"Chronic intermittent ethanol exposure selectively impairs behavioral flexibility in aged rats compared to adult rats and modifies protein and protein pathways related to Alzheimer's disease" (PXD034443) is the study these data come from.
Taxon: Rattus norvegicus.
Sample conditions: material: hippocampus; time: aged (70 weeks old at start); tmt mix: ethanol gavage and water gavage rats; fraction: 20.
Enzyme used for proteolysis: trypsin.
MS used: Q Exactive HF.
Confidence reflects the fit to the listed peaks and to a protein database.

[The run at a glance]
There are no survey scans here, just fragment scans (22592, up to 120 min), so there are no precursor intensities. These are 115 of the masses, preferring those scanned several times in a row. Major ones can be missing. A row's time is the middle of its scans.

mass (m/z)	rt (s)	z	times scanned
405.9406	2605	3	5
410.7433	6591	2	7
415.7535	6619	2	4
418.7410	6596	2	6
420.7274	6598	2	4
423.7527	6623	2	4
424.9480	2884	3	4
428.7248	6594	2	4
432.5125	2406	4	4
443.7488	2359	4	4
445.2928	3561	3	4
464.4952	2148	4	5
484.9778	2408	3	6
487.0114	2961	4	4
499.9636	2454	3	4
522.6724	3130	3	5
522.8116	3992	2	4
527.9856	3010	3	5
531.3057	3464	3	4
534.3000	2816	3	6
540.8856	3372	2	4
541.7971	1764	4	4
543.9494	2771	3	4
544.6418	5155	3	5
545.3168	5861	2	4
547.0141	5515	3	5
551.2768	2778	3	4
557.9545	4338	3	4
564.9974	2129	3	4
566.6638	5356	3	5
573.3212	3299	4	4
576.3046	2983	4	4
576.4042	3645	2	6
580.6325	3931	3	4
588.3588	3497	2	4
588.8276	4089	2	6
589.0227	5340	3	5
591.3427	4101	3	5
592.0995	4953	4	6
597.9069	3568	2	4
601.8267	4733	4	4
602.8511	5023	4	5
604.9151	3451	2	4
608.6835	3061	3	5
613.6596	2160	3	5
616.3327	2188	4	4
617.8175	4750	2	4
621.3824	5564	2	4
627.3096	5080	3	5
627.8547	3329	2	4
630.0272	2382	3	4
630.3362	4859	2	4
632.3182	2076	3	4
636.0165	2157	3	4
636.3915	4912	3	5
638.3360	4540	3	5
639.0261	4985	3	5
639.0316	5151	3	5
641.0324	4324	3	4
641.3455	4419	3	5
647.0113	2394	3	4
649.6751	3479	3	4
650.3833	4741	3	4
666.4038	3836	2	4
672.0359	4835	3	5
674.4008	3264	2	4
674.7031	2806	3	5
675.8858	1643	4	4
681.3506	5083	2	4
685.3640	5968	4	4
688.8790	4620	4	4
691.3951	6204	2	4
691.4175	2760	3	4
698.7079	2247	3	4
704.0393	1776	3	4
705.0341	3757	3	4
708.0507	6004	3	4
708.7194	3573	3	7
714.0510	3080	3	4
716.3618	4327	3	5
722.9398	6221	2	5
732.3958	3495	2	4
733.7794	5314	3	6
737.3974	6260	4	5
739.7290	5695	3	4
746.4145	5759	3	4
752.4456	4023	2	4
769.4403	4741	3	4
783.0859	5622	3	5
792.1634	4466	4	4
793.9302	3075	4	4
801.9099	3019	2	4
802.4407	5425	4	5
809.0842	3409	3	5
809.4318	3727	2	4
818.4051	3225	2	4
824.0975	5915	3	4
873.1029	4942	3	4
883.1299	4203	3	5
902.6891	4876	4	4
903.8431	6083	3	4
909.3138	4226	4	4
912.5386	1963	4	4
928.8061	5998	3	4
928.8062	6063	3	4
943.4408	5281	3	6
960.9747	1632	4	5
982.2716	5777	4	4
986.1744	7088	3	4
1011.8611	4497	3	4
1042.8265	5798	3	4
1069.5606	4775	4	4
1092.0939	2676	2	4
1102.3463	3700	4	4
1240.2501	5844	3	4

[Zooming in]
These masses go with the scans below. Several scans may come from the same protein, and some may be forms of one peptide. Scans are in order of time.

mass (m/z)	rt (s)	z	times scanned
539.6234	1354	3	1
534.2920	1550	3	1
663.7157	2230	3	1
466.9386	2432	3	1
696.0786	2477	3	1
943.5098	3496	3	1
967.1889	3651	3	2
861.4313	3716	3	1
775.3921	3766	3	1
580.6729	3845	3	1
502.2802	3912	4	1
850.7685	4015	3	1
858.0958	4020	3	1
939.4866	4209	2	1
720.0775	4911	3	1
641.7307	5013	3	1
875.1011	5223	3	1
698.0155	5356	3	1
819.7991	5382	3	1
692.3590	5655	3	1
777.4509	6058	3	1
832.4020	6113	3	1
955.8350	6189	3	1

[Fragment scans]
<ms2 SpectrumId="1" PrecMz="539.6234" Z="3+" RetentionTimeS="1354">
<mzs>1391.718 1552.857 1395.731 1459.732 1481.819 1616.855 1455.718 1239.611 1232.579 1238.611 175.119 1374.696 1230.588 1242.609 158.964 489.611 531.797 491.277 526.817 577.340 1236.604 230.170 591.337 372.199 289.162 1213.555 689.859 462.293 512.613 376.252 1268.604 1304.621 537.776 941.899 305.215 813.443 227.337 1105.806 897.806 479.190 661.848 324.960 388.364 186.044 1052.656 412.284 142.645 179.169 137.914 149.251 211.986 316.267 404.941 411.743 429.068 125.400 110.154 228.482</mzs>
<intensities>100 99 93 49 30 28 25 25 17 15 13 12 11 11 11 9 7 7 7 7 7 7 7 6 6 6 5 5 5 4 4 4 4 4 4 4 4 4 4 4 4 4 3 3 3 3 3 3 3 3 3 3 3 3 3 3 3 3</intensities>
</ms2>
Proposed sequence: [TMTpro]-ADK[TMTpro]EEM[Oxidation]NR
Probability correct: 90%
Other contenders: nothing close
From: V-type proton ATPase subunit C 1 (Atp6v1c1, Q5FVI6)
Assignments:
mz,ion
175.119,y1
289.162,y2
376.252,b1
491.277,b2
462.293,b3(2+)
526.817,b4(2+)
591.337,b5(2+)
372.199,y3-64
1616.855,prec
305.215,cleaved tag

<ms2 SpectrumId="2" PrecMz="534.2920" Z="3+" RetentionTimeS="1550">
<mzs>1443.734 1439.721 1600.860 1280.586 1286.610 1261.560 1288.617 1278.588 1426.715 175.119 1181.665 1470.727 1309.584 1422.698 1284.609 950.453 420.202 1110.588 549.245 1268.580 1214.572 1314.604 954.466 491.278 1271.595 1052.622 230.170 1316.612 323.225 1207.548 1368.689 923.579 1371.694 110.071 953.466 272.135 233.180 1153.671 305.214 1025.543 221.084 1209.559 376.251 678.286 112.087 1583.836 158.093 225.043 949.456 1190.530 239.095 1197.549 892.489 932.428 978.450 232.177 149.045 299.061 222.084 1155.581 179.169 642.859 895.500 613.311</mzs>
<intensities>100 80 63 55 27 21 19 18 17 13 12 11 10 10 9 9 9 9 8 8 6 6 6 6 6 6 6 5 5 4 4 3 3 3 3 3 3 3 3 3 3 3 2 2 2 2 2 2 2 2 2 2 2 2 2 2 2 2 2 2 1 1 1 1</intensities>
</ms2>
Compared with scan 1, this peptide measures about 15.99 Da lighter. The peaks in common include scan 1's b1, b2 and y1.
Proposed sequence: [TMTpro]-ADK[TMTpro]EEMNR
Probability correct: 90%
Other contenders: nothing close
From: V-type proton ATPase subunit C 1 (Atp6v1c1, Q5FVI6)
Assignments:
mz,ion
175.119,y1
420.202,y3
549.245,y4
678.286,y5
1110.588,y6
613.311,y7(2+)
376.251,b1
491.278,b2
923.579,b3
1052.622,b4
1181.665,b5
158.093,y1-17
272.135,y2-17
1153.671,a5
1600.860,prec
112.087,imm. R-17
305.214,cleaved tag

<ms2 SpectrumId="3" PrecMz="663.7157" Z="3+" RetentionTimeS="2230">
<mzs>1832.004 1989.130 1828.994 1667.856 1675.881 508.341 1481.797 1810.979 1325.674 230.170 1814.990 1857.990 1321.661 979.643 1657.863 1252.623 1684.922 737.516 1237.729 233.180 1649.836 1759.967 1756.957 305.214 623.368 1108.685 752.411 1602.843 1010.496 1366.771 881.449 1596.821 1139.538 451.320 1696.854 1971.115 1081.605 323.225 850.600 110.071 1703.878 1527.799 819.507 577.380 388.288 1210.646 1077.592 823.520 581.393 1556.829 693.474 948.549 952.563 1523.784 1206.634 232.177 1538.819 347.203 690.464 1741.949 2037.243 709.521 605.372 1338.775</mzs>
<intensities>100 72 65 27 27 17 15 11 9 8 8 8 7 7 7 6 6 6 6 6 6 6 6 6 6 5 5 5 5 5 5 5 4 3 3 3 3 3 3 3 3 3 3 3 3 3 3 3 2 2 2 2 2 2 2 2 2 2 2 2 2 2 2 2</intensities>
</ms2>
Proposed sequence: [TMTpro]-K[TMTpro]LEEEEDGK[TMTpro]
Probability correct: 99%
Other contenders: nothing close
From: DNA topoisomerase 1 (Top1, Q9WUL0)
Assignments:
mz,ion
451.320,y1
508.341,y2
623.368,y3
752.411,y4
881.449,y5
1010.496,y6
1139.538,y7
1252.623,y8
737.516,b1
850.600,b2
979.643,b3
1108.685,b4
1237.729,b5
1366.771,b6
1481.797,b7
1538.819,b8
709.521,a1
1338.775,a6
1989.130,prec
305.214,cleaved tag

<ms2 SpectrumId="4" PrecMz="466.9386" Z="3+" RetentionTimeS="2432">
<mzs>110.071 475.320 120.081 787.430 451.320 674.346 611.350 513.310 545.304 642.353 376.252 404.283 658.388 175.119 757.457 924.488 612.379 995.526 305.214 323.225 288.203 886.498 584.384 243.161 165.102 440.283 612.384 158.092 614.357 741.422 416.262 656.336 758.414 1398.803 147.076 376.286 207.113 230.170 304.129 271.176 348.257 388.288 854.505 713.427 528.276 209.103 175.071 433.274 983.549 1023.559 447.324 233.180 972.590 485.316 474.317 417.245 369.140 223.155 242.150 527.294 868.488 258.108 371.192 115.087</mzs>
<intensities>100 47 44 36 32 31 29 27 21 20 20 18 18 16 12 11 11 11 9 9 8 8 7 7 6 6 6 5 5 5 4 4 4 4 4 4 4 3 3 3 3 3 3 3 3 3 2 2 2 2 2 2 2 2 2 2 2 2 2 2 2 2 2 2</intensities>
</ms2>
Proposed sequence: [TMTpro]-VAHLEEQLR
Probability correct: 99%
Other contenders: nothing close
From: Kinesin family member 16B (Kif16b, A0ABK0L5F9)
Assignments:
mz,ion
175.119,y1
288.203,y2
416.262,y3
545.304,y4
674.346,y5
787.430,y6
924.488,y7
995.526,y8
404.283,b1
475.320,b2
612.379,b3
854.505,b5
983.549,b6
158.092,y1-17
271.176,y2-17
527.294,y4-18
528.276,y4-17
656.336,y5-18
376.286,a1
447.324,a2
584.384,a3
1398.803,prec
209.103,internal-AH
242.150,internal-QL
258.108,internal-EQ
371.192,internal-EQL
110.071,imm. H
305.214,cleaved tag

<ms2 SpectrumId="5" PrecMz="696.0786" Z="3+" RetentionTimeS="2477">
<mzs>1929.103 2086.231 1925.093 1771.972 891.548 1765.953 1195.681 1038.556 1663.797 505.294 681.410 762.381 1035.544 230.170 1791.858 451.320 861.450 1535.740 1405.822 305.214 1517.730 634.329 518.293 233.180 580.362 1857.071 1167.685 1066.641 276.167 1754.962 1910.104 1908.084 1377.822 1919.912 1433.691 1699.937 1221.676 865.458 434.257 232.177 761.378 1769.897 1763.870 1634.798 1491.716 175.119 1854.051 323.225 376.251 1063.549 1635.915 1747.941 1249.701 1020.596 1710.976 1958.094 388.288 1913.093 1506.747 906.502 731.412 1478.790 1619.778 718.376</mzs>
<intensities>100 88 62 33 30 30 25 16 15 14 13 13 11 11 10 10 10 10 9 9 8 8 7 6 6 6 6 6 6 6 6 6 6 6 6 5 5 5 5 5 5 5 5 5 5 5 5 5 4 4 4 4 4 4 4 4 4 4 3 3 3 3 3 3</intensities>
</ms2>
Proposed sequence: [TMTpro]-AEEK[TMTpro]EPLTEK[TMTpro]
Probability correct: 99%
Other contenders: nothing close
From: Neurofilament heavy polypeptide (Nefh, P16884)
Assignments:
mz,ion
451.320,y1
580.362,y2
681.410,y3
891.548,y5
1020.596,y6
1710.976,y9
376.251,b1
505.294,b2
1066.641,b4
1195.681,b5
1405.822,b7
1635.915,b9
1167.685,a5
1377.822,a7
2086.231,prec
305.214,cleaved tag

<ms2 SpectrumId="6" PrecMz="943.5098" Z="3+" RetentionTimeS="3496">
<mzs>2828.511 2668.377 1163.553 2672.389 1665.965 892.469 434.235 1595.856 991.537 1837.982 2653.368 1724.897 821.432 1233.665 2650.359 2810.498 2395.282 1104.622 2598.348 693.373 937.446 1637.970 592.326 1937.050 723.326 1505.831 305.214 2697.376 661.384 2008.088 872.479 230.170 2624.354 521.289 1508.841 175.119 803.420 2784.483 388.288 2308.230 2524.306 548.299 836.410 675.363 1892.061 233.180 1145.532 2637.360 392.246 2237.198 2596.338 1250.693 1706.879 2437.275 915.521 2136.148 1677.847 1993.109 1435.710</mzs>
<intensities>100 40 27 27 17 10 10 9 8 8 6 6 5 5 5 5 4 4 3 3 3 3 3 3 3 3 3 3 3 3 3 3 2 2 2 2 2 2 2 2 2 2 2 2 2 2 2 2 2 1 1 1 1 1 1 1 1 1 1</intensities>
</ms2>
Proposed sequence: [TMTpro]-SEATQAVLEK[TMTpro]PETLSSDASTR
Probability correct: 99%
Other contenders: nothing close
From: Very long-chain specific acyl-CoA dehydrogenase, mitochondrial (Acadvl, P45953)
Assignments:
mz,ion
175.119,y1
434.235,y4
723.326,y7
836.410,y8
1163.553,y11
1595.856,y12
1724.897,y13
1837.982,y14
1937.050,y15
2008.088,y16
2136.148,y17
2237.198,y18
2308.230,y19
2437.275,y20
392.246,b1
521.289,b2
592.326,b3
693.373,b4
821.432,b5
892.469,b6
991.537,b7
1104.622,b8
1233.665,b9
1665.965,b10
1892.061,b12
1993.109,b13
2395.282,b17
1145.532,y11-18
1706.879,y13-18
675.363,b4-18
803.420,b5-18
2637.360,b20-17
1637.970,a10
2828.511,prec
305.214,cleaved tag

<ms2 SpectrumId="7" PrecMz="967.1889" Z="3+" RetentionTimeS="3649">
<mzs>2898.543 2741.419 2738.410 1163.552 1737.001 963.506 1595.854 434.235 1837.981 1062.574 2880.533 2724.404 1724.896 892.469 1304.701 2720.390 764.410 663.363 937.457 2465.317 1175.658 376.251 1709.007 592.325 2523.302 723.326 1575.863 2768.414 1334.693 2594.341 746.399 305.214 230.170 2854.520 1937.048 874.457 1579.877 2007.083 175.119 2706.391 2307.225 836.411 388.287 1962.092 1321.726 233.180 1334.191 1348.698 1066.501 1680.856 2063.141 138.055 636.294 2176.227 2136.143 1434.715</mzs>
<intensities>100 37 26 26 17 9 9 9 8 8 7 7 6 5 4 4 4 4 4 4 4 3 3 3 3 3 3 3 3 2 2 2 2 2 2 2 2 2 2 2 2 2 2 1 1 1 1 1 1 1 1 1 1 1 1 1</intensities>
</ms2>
Compared with scan 6, the neutral mass is about 71.04 Da heavier. Shared peaks include that scan's y7, y8, y11, y12, y13, y14, y15 and y17. Moved by the same mass: scan 6's b2 to 592.325 (b3 here), b3 to 663.363 (b4 here), b4 to 764.410 (b5 here), b5 to 892.469 (b6 here), b6 to 963.506 (b7 here).
Proposed sequence: [TMTpro]-ASEATQAVLEK[TMTpro]PETLSSDASTR
Probability correct: 99%
Other contenders: nothing close
From: Very long-chain specific acyl-CoA dehydrogenase, mitochondrial (Acadvl, P45953)
Assignments:
mz,ion
175.119,y1
434.235,y4
636.294,y6
723.326,y7
836.411,y8
937.457,y9
1066.501,y10
1163.552,y11
1595.854,y12
1724.896,y13
1837.981,y14
1937.048,y15
2136.143,y17
376.251,b1
592.325,b3
663.363,b4
764.410,b5
892.469,b6
963.506,b7
1062.574,b8
1175.658,b9
1304.701,b10
1737.001,b11
746.399,b5-18
874.457,b6-18
1709.007,a11
305.214,cleaved tag

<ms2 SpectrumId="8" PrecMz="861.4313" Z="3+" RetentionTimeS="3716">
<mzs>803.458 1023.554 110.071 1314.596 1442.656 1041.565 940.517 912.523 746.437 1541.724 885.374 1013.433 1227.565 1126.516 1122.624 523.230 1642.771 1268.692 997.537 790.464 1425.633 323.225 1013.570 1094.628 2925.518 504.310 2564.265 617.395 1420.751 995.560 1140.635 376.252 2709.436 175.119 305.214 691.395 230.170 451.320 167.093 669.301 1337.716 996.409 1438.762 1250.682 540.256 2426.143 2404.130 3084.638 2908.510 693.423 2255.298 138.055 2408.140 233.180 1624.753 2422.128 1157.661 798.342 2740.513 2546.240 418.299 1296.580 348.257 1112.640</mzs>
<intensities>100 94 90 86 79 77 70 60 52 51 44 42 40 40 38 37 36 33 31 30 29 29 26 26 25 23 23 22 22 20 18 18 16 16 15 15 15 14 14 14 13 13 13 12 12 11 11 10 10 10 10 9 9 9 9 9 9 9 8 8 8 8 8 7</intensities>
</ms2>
Proposed sequence: [TMTpro]-AQLEGHTVQSTLQSEEW[Dioxidation]FR
Probability correct: 90%
Other contenders: nothing close
From: Neurofilament heavy polypeptide (Nefh, P16884)
Assignments:
mz,ion
175.119,y1
540.256,y3
669.301,y4
798.342,y5
885.374,y6
1013.433,y7
1126.516,y8
1227.565,y9
1314.596,y10
1442.656,y11
1541.724,y12
1642.771,y13
376.252,b1
504.310,b2
617.395,b3
746.437,b4
803.458,b5
940.517,b6
1041.565,b7
1140.635,b8
1268.692,b9
523.230,y3-17
996.409,y7-17
1296.580,y10-18
1425.633,y11-17
1624.753,y13-18
1023.554,b7-18
1122.624,b8-18
1250.682,b9-18
1337.716,b10-18
1438.762,b11-18
348.257,a1
912.523,a6
1013.570,a7
1112.640,a8
110.071,imm. H
305.214,cleaved tag

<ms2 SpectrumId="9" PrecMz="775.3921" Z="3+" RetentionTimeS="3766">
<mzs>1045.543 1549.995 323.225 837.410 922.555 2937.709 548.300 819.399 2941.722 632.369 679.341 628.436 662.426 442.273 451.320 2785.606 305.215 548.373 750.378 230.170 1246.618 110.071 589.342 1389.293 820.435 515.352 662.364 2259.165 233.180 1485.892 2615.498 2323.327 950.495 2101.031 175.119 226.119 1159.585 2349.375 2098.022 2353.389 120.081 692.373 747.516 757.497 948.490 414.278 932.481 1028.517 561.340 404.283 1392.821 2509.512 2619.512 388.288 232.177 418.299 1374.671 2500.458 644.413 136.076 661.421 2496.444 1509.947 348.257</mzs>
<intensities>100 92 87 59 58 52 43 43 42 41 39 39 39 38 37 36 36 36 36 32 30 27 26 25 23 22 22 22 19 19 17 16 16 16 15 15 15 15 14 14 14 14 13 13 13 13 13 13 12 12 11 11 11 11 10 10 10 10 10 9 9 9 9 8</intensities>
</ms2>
Proposed sequence: [TMTpro]-ENMASLQSNPQQQELFR
Probability correct: 99%
Other contenders: nothing close
From: Very long-chain specific acyl-CoA dehydrogenase, mitochondrial (Acadvl, P45953)
Assignments:
mz,ion
175.119,y1
692.373,y5
820.435,y6
948.490,y7
1045.543,y8
1159.585,y9
1246.618,y10
1374.671,y11
548.300,b2
679.341,b3
750.378,b4
837.410,b5
950.495,b6
1028.517,y8-17
819.399,b5-18
932.481,b6-18
120.081,imm. F
305.215,cleaved tag

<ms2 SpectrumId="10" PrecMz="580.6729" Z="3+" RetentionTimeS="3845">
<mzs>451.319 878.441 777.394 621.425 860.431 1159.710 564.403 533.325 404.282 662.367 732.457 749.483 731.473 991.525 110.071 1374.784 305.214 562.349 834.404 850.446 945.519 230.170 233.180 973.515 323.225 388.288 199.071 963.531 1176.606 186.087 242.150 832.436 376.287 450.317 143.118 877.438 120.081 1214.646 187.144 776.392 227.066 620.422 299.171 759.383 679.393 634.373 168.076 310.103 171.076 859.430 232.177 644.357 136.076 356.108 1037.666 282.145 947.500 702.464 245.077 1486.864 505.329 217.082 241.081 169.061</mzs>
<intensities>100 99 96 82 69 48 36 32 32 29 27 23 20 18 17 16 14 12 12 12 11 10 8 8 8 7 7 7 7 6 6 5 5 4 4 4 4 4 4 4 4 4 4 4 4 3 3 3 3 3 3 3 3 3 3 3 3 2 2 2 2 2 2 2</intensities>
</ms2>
Proposed sequence: [TMTpro]-VEEDTLQGLK[TMTpro]
Probability correct: 99%
Other contenders: nothing close
From: Very long-chain specific acyl-CoA dehydrogenase, mitochondrial (Acadvl, P45953)
Assignments:
mz,ion
451.319,y1
564.403,y2
621.425,y3
749.483,y4
404.282,b1
533.325,b2
662.367,b3
777.394,b4
878.441,b5
991.525,b6
1176.606,b8
731.473,y4-18
732.457,y4-17
644.357,b3-18
759.383,b4-18
860.431,b5-18
973.515,b6-18
376.287,a1
505.329,a2
634.373,a3
850.446,a5
963.531,a6
186.087,internal-QG
199.071,internal-DT-18
217.082,internal-DT
227.066,internal-ED-18
242.150,internal-LQ
245.077,internal-ED
299.171,internal-LQG
305.214,cleaved tag

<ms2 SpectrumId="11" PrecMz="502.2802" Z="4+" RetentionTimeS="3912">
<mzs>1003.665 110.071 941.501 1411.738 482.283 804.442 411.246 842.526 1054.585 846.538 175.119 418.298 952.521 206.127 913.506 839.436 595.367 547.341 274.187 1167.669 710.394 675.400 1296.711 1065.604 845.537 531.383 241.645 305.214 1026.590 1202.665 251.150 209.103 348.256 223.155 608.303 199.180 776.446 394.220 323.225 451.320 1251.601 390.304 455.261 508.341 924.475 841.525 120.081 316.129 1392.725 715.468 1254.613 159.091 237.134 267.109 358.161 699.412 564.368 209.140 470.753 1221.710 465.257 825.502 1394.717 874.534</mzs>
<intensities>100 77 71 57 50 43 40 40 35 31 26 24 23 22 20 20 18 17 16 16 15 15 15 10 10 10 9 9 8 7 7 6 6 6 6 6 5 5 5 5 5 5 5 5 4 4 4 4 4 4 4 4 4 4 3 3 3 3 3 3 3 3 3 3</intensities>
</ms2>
Proposed sequence: [TMTpro]-LEQEHLLEDIAHVR
Probability correct: 99%
Other contenders: nothing close
From: Neurofilament heavy polypeptide (Nefh, P16884)
Assignments:
mz,ion
175.119,y1
274.187,y2
411.246,y3
206.127,y3(2+)
482.283,y4
241.645,y4(2+)
595.367,y5
710.394,y6
839.436,y7
952.521,y8
1065.604,y9
1202.665,y10
418.298,b1
547.341,b2
675.400,b3
804.442,b4
941.501,b5
1054.585,b6
1167.669,b7
1296.711,b8
1411.738,b9
394.220,y3-17
465.257,y4-17
924.475,b5-17
1394.717,b9-17
390.304,a1
776.446,a4
913.506,a5
1026.590,a6
209.103,internal-AH
209.140,internal-HV-28
223.155,internal-HL-28
237.134,internal-HV
251.150,internal-HL
267.109,internal-EH
358.161,internal-LED
110.071,imm. H
305.214,cleaved tag

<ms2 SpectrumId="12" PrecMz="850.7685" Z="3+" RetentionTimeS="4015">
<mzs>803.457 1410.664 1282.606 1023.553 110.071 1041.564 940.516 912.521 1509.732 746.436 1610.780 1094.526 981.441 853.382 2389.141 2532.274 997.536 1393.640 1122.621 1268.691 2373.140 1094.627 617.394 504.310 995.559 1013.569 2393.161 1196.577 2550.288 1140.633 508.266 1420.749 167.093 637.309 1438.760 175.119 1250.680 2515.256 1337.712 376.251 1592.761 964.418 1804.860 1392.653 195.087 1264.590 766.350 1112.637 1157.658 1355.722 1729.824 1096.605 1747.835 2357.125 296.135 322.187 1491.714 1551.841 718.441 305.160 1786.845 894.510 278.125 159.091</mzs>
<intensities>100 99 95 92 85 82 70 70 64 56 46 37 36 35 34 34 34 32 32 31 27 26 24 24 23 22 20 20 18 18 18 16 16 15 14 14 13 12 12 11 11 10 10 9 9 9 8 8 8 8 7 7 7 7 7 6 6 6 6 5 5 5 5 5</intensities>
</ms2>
Relative to scan 8, this peptide measures about 31.99 Da lighter. Recurring here: scan 8's b3, b4, b5, b6, b7, b8, b9 and y1. Moved by the same mass: that scan's y3 to 508.266, y4 to 637.309, y5 to 766.350, y6 to 853.382, y7 to 981.441.
Proposed sequence: [TMTpro]-AQLEGHTVQSTLQSEEWFR
Probability correct: 99%
Other contenders: nothing close
From: Neurofilament heavy polypeptide (Nefh, P16884)
Assignments:
mz,ion
175.119,y1
322.187,y2
508.266,y3
637.309,y4
766.350,y5
853.382,y6
981.441,y7
1094.526,y8
1282.606,y10
1410.664,y11
1509.732,y12
1610.780,y13
1747.835,y14
1804.860,y15
376.251,b1
504.310,b2
617.394,b3
746.436,b4
803.457,b5
940.516,b6
1041.564,b7
1140.633,b8
1268.691,b9
1355.722,b10
305.160,y2-17
964.418,y7-17
1264.590,y10-18
1392.653,y11-18
1393.640,y11-17
1491.714,y12-18
1592.761,y13-18
1729.824,y14-18
1786.845,y15-18
1023.553,b7-18
1122.621,b8-18
1250.680,b9-18
1337.712,b10-18
1438.760,b11-18
1551.841,b12-18
718.441,a4
912.521,a6
1013.569,a7
1112.637,a8
2550.288,prec
167.093,internal-GH-28
195.087,internal-GH
278.125,internal-GHT-18
296.135,internal-GHT
110.071,imm. H
159.091,imm. W

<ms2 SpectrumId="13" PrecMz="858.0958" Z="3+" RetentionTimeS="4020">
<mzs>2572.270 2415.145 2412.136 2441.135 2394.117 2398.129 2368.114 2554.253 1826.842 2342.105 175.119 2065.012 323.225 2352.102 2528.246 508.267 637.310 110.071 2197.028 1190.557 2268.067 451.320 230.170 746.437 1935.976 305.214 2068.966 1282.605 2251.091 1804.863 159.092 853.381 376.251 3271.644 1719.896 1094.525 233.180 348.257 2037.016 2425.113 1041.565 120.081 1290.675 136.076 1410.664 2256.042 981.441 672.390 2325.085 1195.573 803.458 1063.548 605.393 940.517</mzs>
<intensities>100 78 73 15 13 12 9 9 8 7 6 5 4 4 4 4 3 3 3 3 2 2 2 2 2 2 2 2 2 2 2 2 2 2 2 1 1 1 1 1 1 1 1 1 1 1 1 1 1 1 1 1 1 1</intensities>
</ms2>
Proposed sequence: not identified

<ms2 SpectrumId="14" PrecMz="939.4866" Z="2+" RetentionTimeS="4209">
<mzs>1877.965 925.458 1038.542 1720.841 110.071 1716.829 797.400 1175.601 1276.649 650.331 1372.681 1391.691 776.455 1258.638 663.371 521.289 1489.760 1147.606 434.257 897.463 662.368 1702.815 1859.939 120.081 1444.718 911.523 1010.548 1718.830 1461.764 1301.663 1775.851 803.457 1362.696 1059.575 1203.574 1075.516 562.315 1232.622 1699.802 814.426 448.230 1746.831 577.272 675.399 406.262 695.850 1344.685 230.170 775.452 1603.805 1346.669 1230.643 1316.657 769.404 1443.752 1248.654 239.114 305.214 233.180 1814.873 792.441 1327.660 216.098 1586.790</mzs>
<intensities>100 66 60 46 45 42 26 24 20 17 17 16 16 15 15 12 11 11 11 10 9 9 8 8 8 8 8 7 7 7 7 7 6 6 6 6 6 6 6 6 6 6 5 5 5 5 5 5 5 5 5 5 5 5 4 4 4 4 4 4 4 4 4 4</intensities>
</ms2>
Proposed sequence: [TMTpro]-EQLQQQIEEWSR
Probability correct: 90%
Other contenders: nothing close
From: MIA SH3 domain ER export factor 3 (Mia3, A0ABK0LMS4)
Assignments:
mz,ion
448.230,y3
577.272,y4
1075.516,y8
1203.574,y9
1316.657,y10
1444.718,y11
434.257,b1
562.315,b2
675.399,b3
803.457,b4
1059.575,b6
406.262,a1
1877.965,prec
305.214,cleaved tag

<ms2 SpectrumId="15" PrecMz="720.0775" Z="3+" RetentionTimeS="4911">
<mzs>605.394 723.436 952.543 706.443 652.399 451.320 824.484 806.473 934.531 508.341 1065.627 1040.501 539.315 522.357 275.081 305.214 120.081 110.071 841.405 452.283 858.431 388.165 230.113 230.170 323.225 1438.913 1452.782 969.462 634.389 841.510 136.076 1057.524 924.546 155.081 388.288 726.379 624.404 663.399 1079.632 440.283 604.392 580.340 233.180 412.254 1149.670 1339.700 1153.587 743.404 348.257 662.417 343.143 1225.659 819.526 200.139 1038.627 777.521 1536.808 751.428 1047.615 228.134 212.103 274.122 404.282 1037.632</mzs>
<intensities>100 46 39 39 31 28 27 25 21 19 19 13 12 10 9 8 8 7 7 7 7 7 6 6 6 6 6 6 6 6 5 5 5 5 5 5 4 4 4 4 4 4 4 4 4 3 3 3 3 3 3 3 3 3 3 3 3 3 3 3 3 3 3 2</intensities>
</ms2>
Proposed sequence: [TMTpro]-FSIATQIC[Carbamidomethyl]NITPGK[TMTpro]
Probability correct: 99%
Other contenders: nothing close
From: Kininogen-1 (Kng1, P08934)
Assignments:
mz,ion
451.320,y1
508.341,y2
605.394,y3
706.443,y4
819.526,y5
452.283,b1
539.315,b2
652.399,b3
723.436,b4
824.484,b5
952.543,b6
1065.627,b7
1225.659,b8
1339.700,b9
1452.782,b10
634.389,b3-18
806.473,b5-18
934.531,b6-18
1047.615,b7-18
1536.808,b11-17
624.404,a3
924.546,a6
1037.632,a7
155.081,internal-PG
200.139,internal-NI-28
212.103,internal-TQ-18
228.134,internal-NI
230.113,internal-TQ
274.122,internal-IC[Carbamidomethyl]
275.081,internal-C[Carbamidomethyl]N
388.165,internal-IC[Carbamidomethyl]N
120.081,imm. F
305.214,cleaved tag
1038.627,a7 isotope

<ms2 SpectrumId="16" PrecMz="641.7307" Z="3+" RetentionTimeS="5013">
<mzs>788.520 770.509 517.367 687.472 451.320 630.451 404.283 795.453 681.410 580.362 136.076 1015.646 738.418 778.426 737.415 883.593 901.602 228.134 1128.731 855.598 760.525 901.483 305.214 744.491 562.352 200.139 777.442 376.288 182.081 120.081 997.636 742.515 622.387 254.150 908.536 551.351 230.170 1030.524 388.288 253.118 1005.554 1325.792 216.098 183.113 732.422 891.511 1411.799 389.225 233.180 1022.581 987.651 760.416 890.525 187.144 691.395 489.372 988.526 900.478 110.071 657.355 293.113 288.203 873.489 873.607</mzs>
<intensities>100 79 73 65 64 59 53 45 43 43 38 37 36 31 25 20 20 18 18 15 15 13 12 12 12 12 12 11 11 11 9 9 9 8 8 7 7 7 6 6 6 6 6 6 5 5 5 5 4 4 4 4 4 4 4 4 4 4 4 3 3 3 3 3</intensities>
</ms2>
Proposed sequence: [TMTpro]-VILGTLNLNTEK[TMTpro]
Probability correct: 99%
Other contenders: nothing close
From: MIA SH3 domain ER export factor 3 (Mia3, A0ABK0LMS4)
Assignments:
mz,ion
451.320,y1
580.362,y2
681.410,y3
795.453,y4
908.536,y5
1022.581,y6
404.283,b1
517.367,b2
630.451,b3
687.472,b4
788.520,b5
901.602,b6
1015.646,b7
1128.731,b8
562.352,y2-18
777.442,y4-18
778.426,y4-17
389.225,y4-18(2+)
890.525,y5-18
891.511,y5-17
1005.554,y6-17
770.509,b5-18
883.593,b6-18
997.636,b7-18
376.288,a1
489.372,a2
760.525,a5
873.607,a6
987.651,a7
200.139,internal-LN-28
216.098,internal-NT
228.134,internal-LN
305.214,cleaved tag

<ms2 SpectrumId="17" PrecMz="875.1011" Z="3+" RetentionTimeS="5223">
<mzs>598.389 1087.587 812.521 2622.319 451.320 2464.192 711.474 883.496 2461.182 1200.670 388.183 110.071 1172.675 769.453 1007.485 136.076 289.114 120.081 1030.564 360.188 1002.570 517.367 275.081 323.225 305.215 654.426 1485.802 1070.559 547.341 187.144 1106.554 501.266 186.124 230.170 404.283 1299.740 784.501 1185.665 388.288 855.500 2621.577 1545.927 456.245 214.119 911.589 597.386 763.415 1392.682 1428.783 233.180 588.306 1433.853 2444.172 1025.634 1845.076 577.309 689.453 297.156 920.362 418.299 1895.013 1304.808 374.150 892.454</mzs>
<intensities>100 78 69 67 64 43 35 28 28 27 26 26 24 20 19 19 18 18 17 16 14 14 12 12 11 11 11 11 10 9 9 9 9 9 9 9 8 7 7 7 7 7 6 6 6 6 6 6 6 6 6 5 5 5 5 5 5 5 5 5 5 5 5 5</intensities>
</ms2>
Proposed sequence: SSNVLSEDQDSYLC[Carbamidomethyl]NVTLFK[TMTpro]
Probability correct: 99%
Other contenders: nothing close
From: V-type proton ATPase subunit C 1 (Atp6v1c1, Q5FVI6)
Assignments:
mz,ion
451.320,y1
598.389,y2
711.474,y3
812.521,y4
911.589,y5
1025.634,y6
1185.665,y7
289.114,b3
388.183,b4
501.266,b5
360.188,a4
374.150,internal-C[Carbamidomethyl]NV
120.081,imm. F
136.076,imm. Y
305.215,cleaved tag

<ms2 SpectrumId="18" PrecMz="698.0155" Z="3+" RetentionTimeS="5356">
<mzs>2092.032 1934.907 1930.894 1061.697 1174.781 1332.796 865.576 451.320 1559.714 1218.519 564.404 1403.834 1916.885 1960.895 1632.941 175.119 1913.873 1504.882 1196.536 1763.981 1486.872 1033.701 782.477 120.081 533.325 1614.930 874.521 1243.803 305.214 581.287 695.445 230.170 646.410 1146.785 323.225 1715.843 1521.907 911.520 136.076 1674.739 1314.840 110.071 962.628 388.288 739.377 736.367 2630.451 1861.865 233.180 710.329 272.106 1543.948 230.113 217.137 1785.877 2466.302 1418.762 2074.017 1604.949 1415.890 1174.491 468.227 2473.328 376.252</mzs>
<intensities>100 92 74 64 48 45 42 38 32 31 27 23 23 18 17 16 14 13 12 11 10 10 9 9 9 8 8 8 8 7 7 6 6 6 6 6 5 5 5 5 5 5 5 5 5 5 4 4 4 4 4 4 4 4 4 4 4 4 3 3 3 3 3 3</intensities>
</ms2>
Proposed sequence: [TMTpro]-LDILDTAGQEEFGAMR + a sodium ion in place of a proton (+21.982 Da) (site open)
Probability correct: 40%
Other contenders: nothing close
From: Ras-related protein R-Ras (Rras, D3Z8L7), if the peptide is right
Assignments:
mz,ion
175.119,y1
581.287,y5
710.329,y6
1196.536,y11
1559.714,y14
1674.739,y15
533.325,b2
646.410,b3
1715.843,b13
2092.032,prec
120.081,imm. F
305.214,cleaved tag

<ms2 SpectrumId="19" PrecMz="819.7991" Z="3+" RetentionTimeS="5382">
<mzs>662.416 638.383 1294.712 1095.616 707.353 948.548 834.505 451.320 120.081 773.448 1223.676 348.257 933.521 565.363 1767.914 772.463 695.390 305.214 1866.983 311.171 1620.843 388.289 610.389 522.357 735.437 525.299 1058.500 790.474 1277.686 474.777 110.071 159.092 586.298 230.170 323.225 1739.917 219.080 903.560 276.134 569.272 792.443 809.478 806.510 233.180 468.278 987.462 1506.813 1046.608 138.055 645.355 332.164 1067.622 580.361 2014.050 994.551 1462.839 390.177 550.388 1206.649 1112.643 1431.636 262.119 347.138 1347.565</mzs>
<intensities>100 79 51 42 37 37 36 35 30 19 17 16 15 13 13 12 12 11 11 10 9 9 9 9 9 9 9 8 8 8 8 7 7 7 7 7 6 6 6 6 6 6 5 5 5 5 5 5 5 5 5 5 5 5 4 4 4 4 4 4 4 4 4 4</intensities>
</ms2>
Proposed sequence: [TMTpro]-YGLPVNFQAM[Oxidation]LLQPNK[TMTpro]
Probability correct: 99%
Other contenders: nothing close
From: V-type proton ATPase subunit C 1 (Atp6v1c1, Q5FVI6)
Assignments:
mz,ion
451.320,y1
565.363,y2
662.416,y3
790.474,y4
903.560,y5
468.278,b1
525.299,b2
638.383,b3
735.437,b4
834.505,b5
948.548,b6
1095.616,b7
1223.676,b8
1294.712,b9
772.463,y4-18
773.448,y4-17
1206.649,b8-17
1277.686,b9-17
610.389,a3
806.510,a5
1067.622,a7
219.080,internal-AM[Oxidation]
262.119,internal-NF
276.134,internal-FQ
311.171,internal-PVN
332.164,internal-AM[Oxidation]L
347.138,internal-QAM[Oxidation]
390.177,internal-NFQ
586.298,internal-PVNFQ
120.081,imm. F
305.214,cleaved tag

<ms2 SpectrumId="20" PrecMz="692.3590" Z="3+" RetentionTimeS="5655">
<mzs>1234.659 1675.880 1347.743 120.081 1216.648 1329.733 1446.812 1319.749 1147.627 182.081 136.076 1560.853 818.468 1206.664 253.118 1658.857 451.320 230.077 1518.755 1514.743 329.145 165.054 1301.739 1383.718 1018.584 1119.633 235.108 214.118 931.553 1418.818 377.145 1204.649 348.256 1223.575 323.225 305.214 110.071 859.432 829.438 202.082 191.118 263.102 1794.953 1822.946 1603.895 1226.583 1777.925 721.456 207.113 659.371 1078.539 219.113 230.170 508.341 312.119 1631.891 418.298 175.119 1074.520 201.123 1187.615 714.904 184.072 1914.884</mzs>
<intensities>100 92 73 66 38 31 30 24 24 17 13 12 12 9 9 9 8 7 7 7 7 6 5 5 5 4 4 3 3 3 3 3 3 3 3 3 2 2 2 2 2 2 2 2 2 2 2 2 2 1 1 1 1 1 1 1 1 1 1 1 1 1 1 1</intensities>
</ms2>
Proposed sequence: [TMTpro]-RLEDLSESIVNDFAY
Probability correct: 99%
Other contenders: nothing close
From: Transmembrane emp24 domain-containing protein 10 (Tmed10, Q63584)
Assignments:
mz,ion
182.081,y1
253.118,y2
818.468,b4
931.553,b5
1018.584,b6
1147.627,b7
1234.659,b8
1347.743,b9
1446.812,b10
1560.853,b11
1675.880,b12
1822.946,b13
235.108,y2-18
1216.648,b8-18
1329.733,b9-18
714.904,b10-18(2+)
1658.857,b12-17
829.438,b12-18(2+)
1119.633,a7
1206.664,a8
1319.749,a9
1418.818,a10
1794.953,a13
191.118,internal-FA-28
201.123,internal-LS
202.082,internal-ND-28
214.118,internal-VN
219.113,internal-FA
230.077,internal-ND
263.102,internal-DF
329.145,internal-VND
377.145,internal-NDF
120.081,imm. F
136.076,imm. Y
305.214,cleaved tag

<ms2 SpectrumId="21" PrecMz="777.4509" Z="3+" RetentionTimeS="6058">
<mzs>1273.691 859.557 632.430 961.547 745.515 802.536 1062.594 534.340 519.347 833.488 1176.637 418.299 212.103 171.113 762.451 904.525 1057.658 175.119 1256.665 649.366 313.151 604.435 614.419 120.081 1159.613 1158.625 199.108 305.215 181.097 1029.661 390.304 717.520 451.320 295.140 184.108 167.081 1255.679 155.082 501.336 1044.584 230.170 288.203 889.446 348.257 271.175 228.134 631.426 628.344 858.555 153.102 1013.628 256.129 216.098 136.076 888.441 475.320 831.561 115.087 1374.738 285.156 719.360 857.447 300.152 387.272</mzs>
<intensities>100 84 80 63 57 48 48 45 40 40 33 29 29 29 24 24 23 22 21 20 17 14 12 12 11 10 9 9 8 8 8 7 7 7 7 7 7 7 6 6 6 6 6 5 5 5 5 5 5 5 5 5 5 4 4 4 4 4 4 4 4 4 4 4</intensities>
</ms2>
Proposed sequence: [TMTpro]-LTLLGGPTPNTGAALDFVLR
Probability correct: 99%
Other contenders: nothing close
From: Collagen alpha-3(VI) chain (Col6a3, A0A8I6AHL9)
Assignments:
mz,ion
175.119,y1
288.203,y2
387.272,y3
534.340,y4
649.366,y5
762.451,y6
833.488,y7
904.525,y8
961.547,y9
1062.594,y10
1176.637,y11
1273.691,y12
1374.738,y13
418.299,b1
519.347,b2
632.430,b3
745.515,b4
802.536,b5
859.557,b6
1057.658,b8
271.175,y2-17
1044.584,y10-18
1158.625,y11-18
1159.613,y11-17
1255.679,y12-18
1256.665,y12-17
628.344,y12-18(2+)
501.336,b2-18
614.419,b3-18
390.304,a1
604.435,a3
717.520,a4
831.561,a6
1029.661,a8
155.082,internal-GP
171.113,internal-LG
181.097,internal-PT-18
184.108,internal-PN-28
199.108,internal-PT
212.103,internal-PN
216.098,internal-NT
228.134,internal-LGG
256.129,internal-GPT
295.140,internal-TPN-18
313.151,internal-TPN
120.081,imm. F
305.215,cleaved tag

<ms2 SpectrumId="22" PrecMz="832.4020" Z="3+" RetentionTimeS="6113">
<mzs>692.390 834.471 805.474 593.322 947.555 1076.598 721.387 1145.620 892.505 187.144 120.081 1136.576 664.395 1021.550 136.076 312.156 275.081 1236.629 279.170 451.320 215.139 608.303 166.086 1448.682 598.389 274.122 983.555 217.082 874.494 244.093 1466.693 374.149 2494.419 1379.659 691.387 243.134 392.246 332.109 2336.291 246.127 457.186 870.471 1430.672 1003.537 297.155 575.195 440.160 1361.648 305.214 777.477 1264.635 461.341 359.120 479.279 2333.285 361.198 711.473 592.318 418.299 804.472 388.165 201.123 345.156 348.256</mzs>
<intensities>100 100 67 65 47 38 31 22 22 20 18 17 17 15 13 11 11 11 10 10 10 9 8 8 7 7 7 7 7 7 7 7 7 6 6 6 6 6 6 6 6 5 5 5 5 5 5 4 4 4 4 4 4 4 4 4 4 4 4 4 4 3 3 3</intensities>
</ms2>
Proposed sequence: [TMTpro]-SSNVLSEDQDSYLC[Carbamidomethyl]NVTLF
Probability correct: 95%
Other contenders: nothing close
From: V-type proton ATPase subunit C 1 (Atp6v1c1, Q5FVI6)
Assignments:
mz,ion
166.086,y1
279.170,y2
392.246,b1
479.279,b2
593.322,b3
692.390,b4
805.474,b5
892.505,b6
1021.550,b7
1136.576,b8
1264.635,b9
1379.659,b10
1466.693,b11
874.494,b6-18
1003.537,b7-18
1361.648,b10-18
1448.682,b11-18
664.395,a4
777.477,a5
187.144,internal-TL-28
201.123,internal-LS
215.139,internal-TL
217.082,internal-SE
244.093,internal-DQ
246.127,internal-LC[Carbamidomethyl]-28
274.122,internal-LC[Carbamidomethyl]
275.081,internal-C[Carbamidomethyl]N
332.109,internal-SED
359.120,internal-DQD
374.149,internal-C[Carbamidomethyl]NV
388.165,internal-LC[Carbamidomethyl]N
120.081,imm. F
136.076,imm. Y
305.214,cleaved tag

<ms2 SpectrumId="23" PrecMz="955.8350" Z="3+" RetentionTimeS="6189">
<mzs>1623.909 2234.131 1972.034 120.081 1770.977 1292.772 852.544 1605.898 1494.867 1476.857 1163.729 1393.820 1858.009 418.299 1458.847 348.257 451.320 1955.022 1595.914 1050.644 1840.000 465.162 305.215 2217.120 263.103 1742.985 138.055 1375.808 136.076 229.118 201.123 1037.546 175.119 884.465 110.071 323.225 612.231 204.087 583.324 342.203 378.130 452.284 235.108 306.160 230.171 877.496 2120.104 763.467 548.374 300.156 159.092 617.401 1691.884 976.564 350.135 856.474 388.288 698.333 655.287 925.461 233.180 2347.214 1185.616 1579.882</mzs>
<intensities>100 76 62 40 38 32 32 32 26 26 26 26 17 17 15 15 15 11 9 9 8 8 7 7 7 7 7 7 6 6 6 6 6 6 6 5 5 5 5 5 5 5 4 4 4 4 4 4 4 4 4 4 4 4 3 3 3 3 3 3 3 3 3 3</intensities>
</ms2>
Proposed sequence: [TMTpro]-K[TMTpro]DPTIETTEFSDFDLLDALS
Probability correct: 99%
Other contenders: nothing close
From: Kininogen-1 (Kng1, P08934)
Assignments:
mz,ion
852.544,b2
1050.644,b4
1163.729,b5
1292.772,b6
1393.820,b7
1494.867,b8
1623.909,b9
1770.977,b10
1858.009,b11
2120.104,b13
201.123,y2-18
1375.808,b7-18
1476.857,b8-18
1605.898,b9-18
1840.000,b11-18
1955.022,b12-18
2217.120,b14-18
1595.914,a9
1742.985,a10
229.118,internal-DL
235.108,internal-FS
263.103,internal-DF
300.156,internal-LDA
342.203,internal-DLL
350.135,internal-FSD
378.130,internal-DFD
465.162,internal-SDFD
120.081,imm. F
305.215,cleaved tag

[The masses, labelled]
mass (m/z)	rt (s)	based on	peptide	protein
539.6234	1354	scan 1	[TMTpro]-ADK[TMTpro]EEM[Oxidation]NR	Atp6v1c1
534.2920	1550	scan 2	[TMTpro]-ADK[TMTpro]EEMNR	Atp6v1c1
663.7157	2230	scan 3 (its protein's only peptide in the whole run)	[TMTpro]-K[TMTpro]LEEEEDGK[TMTpro]	Top1 (rests on one peptide)
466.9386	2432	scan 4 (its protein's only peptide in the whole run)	[TMTpro]-VAHLEEQLR	Kif16b (rests on one peptide)
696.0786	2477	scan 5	[TMTpro]-AEEK[TMTpro]EPLTEK[TMTpro]	Nefh
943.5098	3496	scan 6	[TMTpro]-SEATQAVLEK[TMTpro]PETLSSDASTR	Acadvl
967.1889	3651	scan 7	[TMTpro]-ASEATQAVLEK[TMTpro]PETLSSDASTR	Acadvl
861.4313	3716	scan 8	[TMTpro]-AQLEGHTVQSTLQSEEW[Dioxidation]FR	Nefh
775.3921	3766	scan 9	[TMTpro]-ENMASLQSNPQQQELFR	Acadvl
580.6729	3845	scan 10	[TMTpro]-VEEDTLQGLK[TMTpro]	Acadvl
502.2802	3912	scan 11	[TMTpro]-LEQEHLLEDIAHVR	Nefh
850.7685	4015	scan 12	[TMTpro]-AQLEGHTVQSTLQSEEWFR	Nefh
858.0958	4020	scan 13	unassigned	-
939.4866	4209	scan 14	[TMTpro]-EQLQQQIEEWSR	Mia3
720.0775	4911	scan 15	[TMTpro]-FSIATQIC[Carbamidomethyl]NITPGK[TMTpro]	Kng1
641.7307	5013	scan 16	[TMTpro]-VILGTLNLNTEK[TMTpro]	Mia3
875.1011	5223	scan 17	SSNVLSEDQDSYLC[Carbamidomethyl]NVTLFK[TMTpro]	Atp6v1c1
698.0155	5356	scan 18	[TMTpro]-LDILDTAGQEEFGAMR with a sodium ion in place of a proton (+21.982 Da); the site is not settled (only a guess)	Rras, if the peptide is right
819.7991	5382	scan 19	[TMTpro]-YGLPVNFQAM[Oxidation]LLQPNK[TMTpro]	Atp6v1c1
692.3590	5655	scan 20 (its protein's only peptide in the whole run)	[TMTpro]-RLEDLSESIVNDFAY	Tmed10 (rests on one peptide)
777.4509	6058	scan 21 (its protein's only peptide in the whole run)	[TMTpro]-LTLLGGPTPNTGAALDFVLR	Col6a3 (rests on one peptide)
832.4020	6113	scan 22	[TMTpro]-SSNVLSEDQDSYLC[Carbamidomethyl]NVTLF	Atp6v1c1
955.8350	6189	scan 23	[TMTpro]-K[TMTpro]DPTIETTEFSDFDLLDALS	Kng1

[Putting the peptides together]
- Scans 1, 2, 17, 19 and 22: 4 peptides of V-type proton ATPase subunit C 1 (Atp6v1c1, Q5FVI6). These scans cover residues 212-231, 260-267 and 310-325 of its 382 residues.
- Scans 5, 8, 11 and 12: 3 peptides of Neurofilament heavy polypeptide (Nefh, P16884). These scans cover residues 165-178, 272-290 and 924-933 of its 1072 residues.
- Scans 6, 7, 9 and 10: 4 peptides of Very long-chain specific acyl-CoA dehydrogenase, mitochondrial (Acadvl, P45953). These scans cover residues 41-62, 128-137 and 616-632 of its 655 residues.
- Scans 14 and 16: 2 peptides of MIA SH3 domain ER export factor 3 (Mia3, A0ABK0LMS4). These scans cover residues 751-762 and 1427-1438 of its 1968 residues.
- Scans 15 and 23: 2 peptides of Kininogen-1 (Kng1, P08934). These scans cover residues 119-132 and 620-639 of its 639 residues.